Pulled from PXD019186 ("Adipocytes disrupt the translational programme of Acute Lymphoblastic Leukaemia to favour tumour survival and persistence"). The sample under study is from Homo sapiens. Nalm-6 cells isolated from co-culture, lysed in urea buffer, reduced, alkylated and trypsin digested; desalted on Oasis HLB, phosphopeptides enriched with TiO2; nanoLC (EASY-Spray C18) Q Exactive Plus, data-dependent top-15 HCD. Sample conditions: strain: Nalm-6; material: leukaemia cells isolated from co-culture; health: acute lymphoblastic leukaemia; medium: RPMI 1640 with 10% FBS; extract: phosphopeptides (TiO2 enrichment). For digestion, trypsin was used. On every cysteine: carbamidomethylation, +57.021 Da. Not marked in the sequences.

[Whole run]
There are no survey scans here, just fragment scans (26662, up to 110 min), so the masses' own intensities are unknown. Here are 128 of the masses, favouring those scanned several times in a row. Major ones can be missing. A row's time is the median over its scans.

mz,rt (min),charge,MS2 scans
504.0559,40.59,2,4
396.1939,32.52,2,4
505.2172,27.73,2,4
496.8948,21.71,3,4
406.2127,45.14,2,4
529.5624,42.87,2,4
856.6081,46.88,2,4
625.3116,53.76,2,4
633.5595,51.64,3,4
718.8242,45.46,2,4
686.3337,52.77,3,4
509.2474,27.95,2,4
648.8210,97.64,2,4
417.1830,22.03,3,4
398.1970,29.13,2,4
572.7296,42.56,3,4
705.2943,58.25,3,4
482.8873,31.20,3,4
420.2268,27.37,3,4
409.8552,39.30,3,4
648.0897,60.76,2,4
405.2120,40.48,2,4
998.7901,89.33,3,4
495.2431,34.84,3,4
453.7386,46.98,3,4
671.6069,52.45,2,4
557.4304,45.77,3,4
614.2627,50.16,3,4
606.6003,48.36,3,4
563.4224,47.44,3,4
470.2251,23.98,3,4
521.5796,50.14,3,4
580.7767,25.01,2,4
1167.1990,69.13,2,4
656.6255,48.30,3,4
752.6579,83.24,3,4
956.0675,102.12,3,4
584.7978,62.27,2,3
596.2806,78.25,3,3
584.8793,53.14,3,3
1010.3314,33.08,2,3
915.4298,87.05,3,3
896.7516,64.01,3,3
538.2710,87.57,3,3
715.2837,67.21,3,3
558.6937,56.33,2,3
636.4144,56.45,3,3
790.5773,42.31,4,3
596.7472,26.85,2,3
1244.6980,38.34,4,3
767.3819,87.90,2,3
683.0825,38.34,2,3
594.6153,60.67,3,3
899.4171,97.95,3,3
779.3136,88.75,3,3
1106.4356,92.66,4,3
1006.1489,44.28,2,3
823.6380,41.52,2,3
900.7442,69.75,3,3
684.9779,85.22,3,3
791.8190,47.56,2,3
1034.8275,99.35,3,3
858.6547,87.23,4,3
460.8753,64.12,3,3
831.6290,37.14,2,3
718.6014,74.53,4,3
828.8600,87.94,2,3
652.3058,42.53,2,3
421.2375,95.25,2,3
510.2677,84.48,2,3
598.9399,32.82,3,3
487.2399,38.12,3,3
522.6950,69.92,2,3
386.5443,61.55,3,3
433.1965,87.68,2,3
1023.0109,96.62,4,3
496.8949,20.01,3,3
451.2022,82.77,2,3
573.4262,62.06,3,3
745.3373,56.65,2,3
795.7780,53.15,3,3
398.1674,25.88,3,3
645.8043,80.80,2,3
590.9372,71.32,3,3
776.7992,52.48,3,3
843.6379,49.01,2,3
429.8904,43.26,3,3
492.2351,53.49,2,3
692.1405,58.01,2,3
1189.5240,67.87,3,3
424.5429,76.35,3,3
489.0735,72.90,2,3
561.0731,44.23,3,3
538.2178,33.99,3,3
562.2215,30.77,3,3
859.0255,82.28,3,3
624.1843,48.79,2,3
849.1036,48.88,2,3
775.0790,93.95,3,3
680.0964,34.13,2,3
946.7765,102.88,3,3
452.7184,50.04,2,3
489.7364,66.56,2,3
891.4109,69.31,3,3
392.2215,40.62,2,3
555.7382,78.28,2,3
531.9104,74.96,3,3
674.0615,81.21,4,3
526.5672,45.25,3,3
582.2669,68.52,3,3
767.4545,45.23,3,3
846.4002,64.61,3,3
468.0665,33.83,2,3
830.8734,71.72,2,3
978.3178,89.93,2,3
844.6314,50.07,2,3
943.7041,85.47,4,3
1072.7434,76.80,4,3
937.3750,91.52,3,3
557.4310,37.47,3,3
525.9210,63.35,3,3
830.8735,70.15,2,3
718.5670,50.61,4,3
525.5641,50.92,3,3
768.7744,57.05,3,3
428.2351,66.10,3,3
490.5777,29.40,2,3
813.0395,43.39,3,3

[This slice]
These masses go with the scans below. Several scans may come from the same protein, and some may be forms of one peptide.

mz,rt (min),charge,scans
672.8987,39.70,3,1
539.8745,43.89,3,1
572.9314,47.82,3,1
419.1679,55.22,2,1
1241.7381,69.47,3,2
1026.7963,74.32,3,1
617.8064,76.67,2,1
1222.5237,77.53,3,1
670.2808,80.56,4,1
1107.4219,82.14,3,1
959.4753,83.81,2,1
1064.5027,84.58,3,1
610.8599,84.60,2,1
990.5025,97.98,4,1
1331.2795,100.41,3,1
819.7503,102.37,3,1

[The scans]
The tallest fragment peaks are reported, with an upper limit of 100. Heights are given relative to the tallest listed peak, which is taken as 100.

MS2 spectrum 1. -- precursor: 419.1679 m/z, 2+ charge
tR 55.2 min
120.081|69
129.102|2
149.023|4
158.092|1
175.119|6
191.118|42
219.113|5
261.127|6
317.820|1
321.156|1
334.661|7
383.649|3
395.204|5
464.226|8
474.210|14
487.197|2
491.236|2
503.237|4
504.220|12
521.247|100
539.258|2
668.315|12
Interpretation: AFGS(ph)GYR
Posterior probability: 0.99
Fragment annotation: 521.247 is y5-H3PO4 | 120.081 is imm(F) | 191.118 is a2 | 668.315 is y6-H3PO4 | 464.226 is y4-H3PO4 | 334.661 is y6-H3PO4(2+) | 175.119 is y1 | 261.127 is y5-H3PO4(2+) | 395.204 is y3 | 219.113 is b2 | 383.649 is y6(2+) | 158.092 is y1-NH3 | 321.156 is y2-NH3

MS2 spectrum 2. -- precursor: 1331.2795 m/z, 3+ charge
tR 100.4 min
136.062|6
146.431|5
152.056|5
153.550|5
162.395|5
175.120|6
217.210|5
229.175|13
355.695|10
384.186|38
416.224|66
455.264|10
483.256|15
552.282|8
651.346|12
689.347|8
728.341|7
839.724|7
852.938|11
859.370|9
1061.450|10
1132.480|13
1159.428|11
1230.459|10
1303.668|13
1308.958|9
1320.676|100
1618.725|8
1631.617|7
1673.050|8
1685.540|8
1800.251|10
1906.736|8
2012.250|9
Interpretation: KSAVSPSTFNTSIPTNAVSVVSSVDSAQASDMGGES(ph)PGSR
Posterior probability: 0.60
Also possible: something else (prob. 0.40)
Fragment annotation: 1320.676 is b13 | 416.224 is y4 | 1303.668 is b13-NH3 | 1132.480 is y12-H3PO4 | 1159.428 is y11 | 455.264 is b5-H2O | 1061.450 is y11-H3PO4 | 1230.459 is y12 | 859.370 is y9-H3PO4 | 552.282 is b11-NH3(2+) | 728.341 is y8-H3PO4 | 1631.617 is y16 | 175.120 is y1

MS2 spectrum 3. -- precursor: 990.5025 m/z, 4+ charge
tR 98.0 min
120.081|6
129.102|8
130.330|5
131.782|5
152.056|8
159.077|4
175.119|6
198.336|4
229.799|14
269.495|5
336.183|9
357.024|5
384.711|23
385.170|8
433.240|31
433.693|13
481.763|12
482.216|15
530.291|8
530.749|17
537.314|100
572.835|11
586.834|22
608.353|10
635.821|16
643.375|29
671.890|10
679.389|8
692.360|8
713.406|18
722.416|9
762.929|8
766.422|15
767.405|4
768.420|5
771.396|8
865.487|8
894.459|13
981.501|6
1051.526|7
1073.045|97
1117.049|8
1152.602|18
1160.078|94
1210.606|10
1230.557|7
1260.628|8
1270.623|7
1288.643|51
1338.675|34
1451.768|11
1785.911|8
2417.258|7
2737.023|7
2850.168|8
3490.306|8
Interpretation: GS(ph)PPRPPPPPPLLGTVSSPSSSPTHLWTGEVSAAPPPAR
Posterior probability: 0.99
Fragment annotation: 537.314 is y5 | 1073.045 is y21(2+) | 1160.078 is y23(2+) | 1288.643 is y26(2+) | 1338.675 is y13 | 433.240 is y9(2+) | 643.375 is b13-H3PO4(2+) | 384.711 is b8-H3PO4(2+) | 586.834 is b12-H3PO4(2+) | 1152.602 is y12 | 530.749 is b10(2+) | 635.821 is b12(2+) | 766.422 is y8 | 433.693 is b8(2+) | 481.763 is b10-H3PO4(2+) | 1451.768 is y14 | 671.890 is b14-H3PO4(2+) | 608.353 is y6 | 722.416 is b15-H3PO4(2+) | 336.183 is b7-H3PO4(2+) | 679.389 is y7 | 865.487 is y9 | 771.396 is b15(2+) | 530.291 is b11-H3PO4(2+) | 692.360 is b13(2+) | 385.170 is b7(2+) | 1270.623 is b12 | 175.119 is y1 | 768.420 is b8-H3PO4 | 159.077 is internal GT

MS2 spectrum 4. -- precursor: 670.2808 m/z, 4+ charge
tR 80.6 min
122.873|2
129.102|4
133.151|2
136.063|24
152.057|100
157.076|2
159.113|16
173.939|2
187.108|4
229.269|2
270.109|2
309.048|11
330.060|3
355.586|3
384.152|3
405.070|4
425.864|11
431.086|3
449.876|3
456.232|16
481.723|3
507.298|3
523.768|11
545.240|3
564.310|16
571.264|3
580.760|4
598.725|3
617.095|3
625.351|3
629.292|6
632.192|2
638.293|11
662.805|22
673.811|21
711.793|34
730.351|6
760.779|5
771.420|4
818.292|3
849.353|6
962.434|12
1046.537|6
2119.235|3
Interpretation: RDS(ph)FDDRGPS(ph)LNPVLDYDHGSR
Posterior probability: 0.60
Also possible: something else (prob. 0.40)
Fragment annotation: 711.793 is b12-H3PO4(2+) | 456.232 is y4 | 962.434 is y8 | 849.353 is y7 | 760.779 is b12(2+) | 571.264 is y5 | 481.723 is y8(2+)

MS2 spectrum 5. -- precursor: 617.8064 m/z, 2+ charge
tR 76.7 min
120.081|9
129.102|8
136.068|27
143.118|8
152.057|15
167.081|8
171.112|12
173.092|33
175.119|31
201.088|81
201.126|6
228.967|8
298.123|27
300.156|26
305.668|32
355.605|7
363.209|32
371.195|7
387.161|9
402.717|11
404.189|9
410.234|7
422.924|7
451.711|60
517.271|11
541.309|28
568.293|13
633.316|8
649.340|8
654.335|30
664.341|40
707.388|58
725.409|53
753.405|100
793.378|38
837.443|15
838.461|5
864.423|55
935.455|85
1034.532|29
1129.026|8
Interpretation: AEVAAEFLNDR
Posterior probability: 0.99
Fragment annotation: 935.455 is y8 | 201.088 is b2 | 864.423 is y7 | 664.341 is y5 | 793.378 is y6 | 173.092 is a2 | 175.119 is y1 | 1034.532 is y9 | 300.156 is b3 | 171.112 is internal VA | 517.271 is y4 | 404.189 is y3 | 387.161 is y3-NH3 | 120.081 is imm(F) | 143.118 is internal VA-CO | 371.195 is b4

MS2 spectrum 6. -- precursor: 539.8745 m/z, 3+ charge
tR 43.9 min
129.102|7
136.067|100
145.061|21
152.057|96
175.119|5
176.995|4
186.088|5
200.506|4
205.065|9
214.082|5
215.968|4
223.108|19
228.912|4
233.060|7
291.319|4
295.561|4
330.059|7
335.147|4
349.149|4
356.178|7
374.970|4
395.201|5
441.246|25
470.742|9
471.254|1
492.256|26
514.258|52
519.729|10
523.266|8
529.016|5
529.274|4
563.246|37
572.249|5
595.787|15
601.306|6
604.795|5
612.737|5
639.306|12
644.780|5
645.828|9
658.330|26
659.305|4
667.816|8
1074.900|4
Interpretation: SGSYSGRS(ph)PS(ph)PYGR
Posterior probability: 0.75
Also possible: SGS(ph)YSGRSPS(ph)PYGR (prob. 0.10)
Fragment annotation (best match): 563.246 is y10-H3PO4(2+) | 658.330 is y6-H3PO4 | 492.256 is y4 | 145.061 is b2 | 519.729 is y9-H3PO4(2+) | 644.780 is y11-H3PO4(2+) | 214.082 is b3-H2O | 175.119 is y1 | 395.201 is y3

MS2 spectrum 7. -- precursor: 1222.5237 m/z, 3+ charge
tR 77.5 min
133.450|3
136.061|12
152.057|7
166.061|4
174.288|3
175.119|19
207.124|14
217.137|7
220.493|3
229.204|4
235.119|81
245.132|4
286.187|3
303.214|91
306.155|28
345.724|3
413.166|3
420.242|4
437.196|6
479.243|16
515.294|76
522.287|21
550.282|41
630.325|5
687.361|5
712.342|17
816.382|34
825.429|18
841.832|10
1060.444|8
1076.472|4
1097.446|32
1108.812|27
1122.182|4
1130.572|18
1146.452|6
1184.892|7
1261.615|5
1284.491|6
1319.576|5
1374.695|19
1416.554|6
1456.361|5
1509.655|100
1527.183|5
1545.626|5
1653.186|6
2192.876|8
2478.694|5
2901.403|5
Interpretation: MLPHAPGVQMQAIPEDAVHEDS(ph)GDEDGEDPDKR
Posterior probability: 0.90
Fragment annotation: 1509.655 is y28-H3PO4(2+) | 303.214 is y2 | 235.119 is internal PH | 515.294 is y4 | 550.282 is b5 | 816.382 is y7 | 1097.446 is y20-H3PO4(2+) | 306.155 is internal PHA | 522.287 is a5 | 1374.695 is b13 | 175.119 is y1 | 479.243 is b4 | 207.124 is internal PH-CO | 841.832 is y15-H3PO4(2+) | 1060.444 is y9 | 217.137 is a2 | 1416.554 is y13-H3PO4 | 630.325 is y5 | 1261.615 is b12 | 245.132 is b2 | 413.166 is internal PEDA | 286.187 is y2-NH3

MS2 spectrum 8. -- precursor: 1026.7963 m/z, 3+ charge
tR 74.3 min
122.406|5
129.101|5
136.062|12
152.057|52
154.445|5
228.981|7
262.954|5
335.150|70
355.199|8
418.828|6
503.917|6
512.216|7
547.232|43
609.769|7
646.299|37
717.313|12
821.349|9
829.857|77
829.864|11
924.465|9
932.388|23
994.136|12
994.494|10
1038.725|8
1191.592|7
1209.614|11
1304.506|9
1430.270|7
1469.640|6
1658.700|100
Interpretation: LTHS(ph)LSTSDITAIPEKENEGNDVPDCR
Posterior probability: 0.25
Also possible: LTHSLS(ph)TSDITAIPEKENEGNDVPDCR (prob. 0.20); LTHSLSTS(ph)DITAIPEKENEGNDVPDCR (prob. 0.15); LT(ph)HSLSTSDITAIPEKENEGNDVPDCR (prob. 0.15); something else (prob. 0.25)
Fragment annotation (best match): 1658.700 is y14 | 829.857 is y14(2+) | 335.150 is y2 | 547.232 is y4 | 646.299 is y5 | 932.388 is y8 | 994.136 is precursor-H3PO4(3+) | 1209.614 is b12-H3PO4 | 821.349 is y14-NH3(2+) | 1304.506 is y11 | 355.199 is internal PEK | 609.769 is b11-H2O(2+)

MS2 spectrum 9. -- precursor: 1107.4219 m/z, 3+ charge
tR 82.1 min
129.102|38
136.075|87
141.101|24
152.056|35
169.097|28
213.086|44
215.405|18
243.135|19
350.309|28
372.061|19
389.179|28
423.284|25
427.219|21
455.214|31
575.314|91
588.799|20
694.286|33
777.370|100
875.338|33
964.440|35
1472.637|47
Interpretation: APYQENDGYCPDLELS(ph)DS(ph)EAESDGNKEK
Posterior probability: 0.20
Also possible: APYQENDGY(ph)CPDLELSDS(ph)EAESDGNKEK (prob. 0.10); APYQENDGY(ph)CPDLELS(ph)DSEAESDGNKEK (prob. 0.10); APY(ph)QENDGYCPDLELSDS(ph)EAESDGNKEK (prob. 0.05); something else (prob. 0.55)
Fragment annotation (best match): 777.370 is y7 | 575.314 is y5 | 136.075 is imm(Y) | 213.086 is internal PD | 129.102 is y1-H2O | 875.338 is b8 | 455.214 is internal PDLE | 389.179 is internal PYQ | 169.097 is b2 | 141.101 is a2 | 243.135 is internal LE

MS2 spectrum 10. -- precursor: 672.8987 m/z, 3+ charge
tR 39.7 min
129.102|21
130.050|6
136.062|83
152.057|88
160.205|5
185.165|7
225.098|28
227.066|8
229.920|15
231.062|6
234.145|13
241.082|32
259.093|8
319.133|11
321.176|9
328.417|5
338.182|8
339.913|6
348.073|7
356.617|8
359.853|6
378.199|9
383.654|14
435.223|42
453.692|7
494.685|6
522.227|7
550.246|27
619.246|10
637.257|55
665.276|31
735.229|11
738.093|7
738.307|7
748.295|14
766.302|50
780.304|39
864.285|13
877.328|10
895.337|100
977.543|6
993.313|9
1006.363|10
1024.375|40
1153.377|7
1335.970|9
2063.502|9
Interpretation: HSLDS(ph)DEEEDDDDGGSSK
Posterior probability: 0.98
Fragment annotation: 895.337 is y9 | 637.257 is b6-H3PO4 | 766.302 is b7-H3PO4 | 435.223 is y5 | 1024.375 is y10 | 780.304 is y8 | 241.082 is internal EE-H2O | 665.276 is y7 | 225.098 is b2 | 550.246 is y6 | 129.102 is y1-H2O | 383.654 is b7-H3PO4(2+) | 864.285 is b7 | 234.145 is y2 | 735.229 is b6 | 319.133 is b6-H3PO4(2+) | 877.328 is y9-H2O | 1006.363 is y10-H2O | 993.313 is b8 | 321.176 is y3 | 378.199 is y4 | 338.182 is b3 | 259.093 is internal EE | 522.227 is b5-H3PO4 | 231.062 is internal DD

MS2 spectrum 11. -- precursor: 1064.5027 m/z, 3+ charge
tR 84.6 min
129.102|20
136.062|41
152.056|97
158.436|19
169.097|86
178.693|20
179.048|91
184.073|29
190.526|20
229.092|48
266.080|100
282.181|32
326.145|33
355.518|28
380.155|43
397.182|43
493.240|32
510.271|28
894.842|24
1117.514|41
Interpretation: NNPAIVIIGNNGQIHYDHQNDGASQALASC
Posterior probability: 0.60
Also possible: something else (prob. 0.40)
Fragment annotation: 266.080 is y2 | 179.048 is y1 | 169.097 is internal PA | 229.092 is b2 | 397.182 is b4 | 380.155 is b4-NH3 | 326.145 is b3 | 493.240 is b5-NH3 | 282.181 is internal PAI | 510.271 is b5

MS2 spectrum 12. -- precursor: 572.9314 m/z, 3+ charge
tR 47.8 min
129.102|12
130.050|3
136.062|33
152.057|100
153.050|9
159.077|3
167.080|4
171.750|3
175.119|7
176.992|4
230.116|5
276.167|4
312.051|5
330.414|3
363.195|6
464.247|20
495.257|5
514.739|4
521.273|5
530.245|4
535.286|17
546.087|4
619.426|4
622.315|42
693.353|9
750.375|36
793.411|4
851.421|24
Interpretation: TS(ph)PTVATQTGASATSTR
Posterior probability: 0.70
Also possible: T(ph)SPTVATQTGASATSTR (prob. 0.10); TSPT(ph)VATQTGASATSTR (prob. 0.10); TSPTVAT(ph)QTGASATSTR (prob. 0.05)
Fragment annotation (best match): 622.315 is y6 | 750.375 is y8 | 851.421 is y9 | 464.247 is y4 | 535.286 is y5 | 693.353 is y7 | 175.119 is y1 | 363.195 is y3 | 230.116 is internal TQ | 276.167 is y2 | 159.077 is internal TG

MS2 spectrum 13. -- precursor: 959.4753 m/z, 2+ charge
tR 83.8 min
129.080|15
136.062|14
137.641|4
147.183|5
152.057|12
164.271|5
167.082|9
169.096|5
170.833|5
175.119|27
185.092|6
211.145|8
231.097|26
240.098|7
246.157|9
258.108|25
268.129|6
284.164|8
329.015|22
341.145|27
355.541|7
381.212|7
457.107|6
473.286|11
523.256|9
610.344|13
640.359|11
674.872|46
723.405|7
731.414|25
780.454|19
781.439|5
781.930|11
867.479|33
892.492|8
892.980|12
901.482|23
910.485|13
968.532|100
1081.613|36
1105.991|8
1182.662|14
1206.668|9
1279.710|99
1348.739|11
Interpretation: EQTLS(ph)PTITSGLHNIAR
Posterior probability: 0.99
Fragment annotation: 968.532 is y9 | 1279.710 is y12 | 674.872 is y13-H3PO4(2+) | 1081.613 is y10 | 867.479 is y8 | 175.119 is y1 | 341.145 is b3-H2O | 731.414 is y14-H3PO4(2+) | 258.108 is b2 | 780.454 is y7 | 1182.662 is y11 | 910.485 is precursor-H3PO4(2+) | 610.344 is y5 | 473.286 is y4 | 781.930 is y15-H3PO4(2+) | 640.359 is y12(2+) | 1348.739 is y13-H3PO4 | 246.157 is y2 | 240.098 is b2-H2O

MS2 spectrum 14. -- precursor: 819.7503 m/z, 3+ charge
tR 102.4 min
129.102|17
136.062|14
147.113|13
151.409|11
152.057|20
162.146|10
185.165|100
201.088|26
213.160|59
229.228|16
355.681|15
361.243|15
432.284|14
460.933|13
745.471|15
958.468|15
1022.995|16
Interpretation: IVEAEAMNYEGS(ph)PIKVTLATLK
Posterior probability: 0.70
Also possible: IVEAEAMNY(ph)EGSPIKVTLATLK (prob. 0.15)
Fragment annotation (best match): 185.165 is a2 | 213.160 is b2 | 201.088 is internal EA | 129.102 is y1-H2O | 1022.995 is y18(2+) | 745.471 is y7 | 958.468 is y17(2+) | 361.243 is y3 | 432.284 is y4 | 147.113 is y1

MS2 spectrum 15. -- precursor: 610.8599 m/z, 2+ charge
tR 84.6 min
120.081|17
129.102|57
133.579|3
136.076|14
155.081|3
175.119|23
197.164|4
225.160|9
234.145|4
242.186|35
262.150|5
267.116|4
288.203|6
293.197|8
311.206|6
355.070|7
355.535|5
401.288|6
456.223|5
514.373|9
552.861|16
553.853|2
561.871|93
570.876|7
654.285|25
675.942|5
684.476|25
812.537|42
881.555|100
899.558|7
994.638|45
Interpretation: KLS(ph)QGILIIR
Posterior probability: 0.99
Fragment annotation: 881.555 is y8-H3PO4 | 561.871 is precursor-H3PO4(2+) | 994.638 is y9-H3PO4 | 812.537 is y7 | 242.186 is b2 | 684.476 is y6 | 175.119 is y1 | 514.373 is y4 | 225.160 is b2-NH3 | 401.288 is y3 | 311.206 is b3-H3PO4 | 288.203 is y2

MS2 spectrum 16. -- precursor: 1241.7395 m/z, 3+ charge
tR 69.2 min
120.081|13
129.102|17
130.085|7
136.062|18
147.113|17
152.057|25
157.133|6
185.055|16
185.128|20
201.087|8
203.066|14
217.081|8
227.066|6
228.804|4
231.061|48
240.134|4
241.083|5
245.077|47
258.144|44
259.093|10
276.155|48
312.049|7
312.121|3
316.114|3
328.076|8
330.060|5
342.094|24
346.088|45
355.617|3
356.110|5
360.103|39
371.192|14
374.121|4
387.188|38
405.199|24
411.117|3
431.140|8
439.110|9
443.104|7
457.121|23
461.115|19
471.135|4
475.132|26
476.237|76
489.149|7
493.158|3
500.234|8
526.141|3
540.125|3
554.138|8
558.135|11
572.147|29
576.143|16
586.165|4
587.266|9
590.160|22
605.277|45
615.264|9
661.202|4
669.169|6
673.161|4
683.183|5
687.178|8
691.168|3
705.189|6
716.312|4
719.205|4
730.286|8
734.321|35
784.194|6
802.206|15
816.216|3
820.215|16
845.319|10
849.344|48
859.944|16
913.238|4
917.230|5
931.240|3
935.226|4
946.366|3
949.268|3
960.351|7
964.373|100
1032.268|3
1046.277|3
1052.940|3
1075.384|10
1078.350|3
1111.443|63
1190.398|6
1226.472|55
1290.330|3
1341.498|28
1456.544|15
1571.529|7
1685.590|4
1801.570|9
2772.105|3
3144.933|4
Interpretation: LAADEDDDDDDEEDDDEDDDDDDFDDEEAEEK
Posterior probability: 0.99
Fragment annotation: 964.373 is y8 | 476.237 is y4 | 1111.443 is y9 | 1226.472 is y10 | 231.061 is internal DD | 276.155 is y2 | 849.344 is y7 | 245.077 is internal DE | 605.277 is y5 | 346.088 is internal DDD | 258.144 is y2-H2O | 360.103 is internal DED | 387.188 is y3-H2O | 734.321 is y6 | 1341.498 is y11 | 475.132 is internal DEDD | 342.094 is internal DED-H2O | 405.199 is y3 | 185.128 is b2 | 461.115 is internal DDDD | 147.113 is y1 | 129.102 is y1-H2O | 371.192 is b4 | 203.066 is internal DD-CO | 120.081 is imm(F) | 1075.384 is b10 | 259.093 is internal EE | 845.319 is b8 | 587.266 is y5-H2O | 615.264 is b6 | 500.234 is b5 | 431.140 is internal ADED | 730.286 is b7 | 201.087 is internal EA | 217.081 is internal DE-CO | 130.085 is y1-NH3 | 960.351 is b9 | 489.149 is internal DDEE | 1190.398 is b11 | 227.066 is internal DE-H2O | 157.133 is a2 | 241.083 is internal EE-H2O | 356.110 is internal DEE-H2O | 716.312 is y6-H2O | 374.121 is internal DEE | 316.114 is internal ADE | 946.366 is y8-H2O | 493.158 is internal DDDF

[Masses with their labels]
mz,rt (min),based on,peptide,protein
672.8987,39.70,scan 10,HSLDS(ph)DEEEDDDDGGSSK,CD2BP2
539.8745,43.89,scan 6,SGSYSGRS(ph)PS(ph)PYGR (site uncertain),CDK12
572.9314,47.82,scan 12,TS(ph)PTVATQTGASATSTR (site uncertain),FAM117B
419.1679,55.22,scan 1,AFGS(ph)GYR,EIF4B
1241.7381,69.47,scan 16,LAADEDDDDDDEEDDDEDDDDDDFDDEEAEEK,NPM1
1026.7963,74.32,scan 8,LTHS(ph)LSTSDITAIPEKENEGNDVPDCR (only a guess),"MDM4, if the peptide is right"
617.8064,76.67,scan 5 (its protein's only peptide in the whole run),AEVAAEFLNDR,UBA3 (rests on one peptide)
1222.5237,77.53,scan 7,MLPHAPGVQMQAIPEDAVHEDS(ph)GDEDGEDPDKR,HDAC2
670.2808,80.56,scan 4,RDS(ph)FDDRGPS(ph)LNPVLDYDHGSR (uncertain),"MATR3, if the peptide is right"
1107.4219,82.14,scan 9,APYQENDGYCPDLELS(ph)DS(ph)EAESDGNKEK (only a guess),"JADE3, if the peptide is right"
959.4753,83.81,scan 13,EQTLS(ph)PTITSGLHNIAR,SEC31A
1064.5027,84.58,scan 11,NNPAIVIIGNNGQIHYDHQNDGASQALASC (uncertain),"LMAN1, if the peptide is right"
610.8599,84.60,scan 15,KLS(ph)QGILIIR,YJU2B
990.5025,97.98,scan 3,GS(ph)PPRPPPPPPLLGTVSSPSSSPTHLWTGEVSAAPPPAR,FAM117B
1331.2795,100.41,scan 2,KSAVSPSTFNTSIPTNAVSVVSSVDSAQASDMGGES(ph)PGSR (uncertain),"LRBA, if the peptide is right"
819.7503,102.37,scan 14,IVEAEAMNYEGS(ph)PIKVTLATLK (site uncertain),NPM1

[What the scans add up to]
- Scans 3 and 12: 2 peptides of Protein FAM117B (FAM117B, Q6P1L5). These scans cover residues 105-121 and 135-173 of its 589 residues.
- Scans 14 and 16: 2 peptides of Nucleophosmin (NPM1, P06748). These scans cover residues 59-80 and 158-189 of its 294 residues.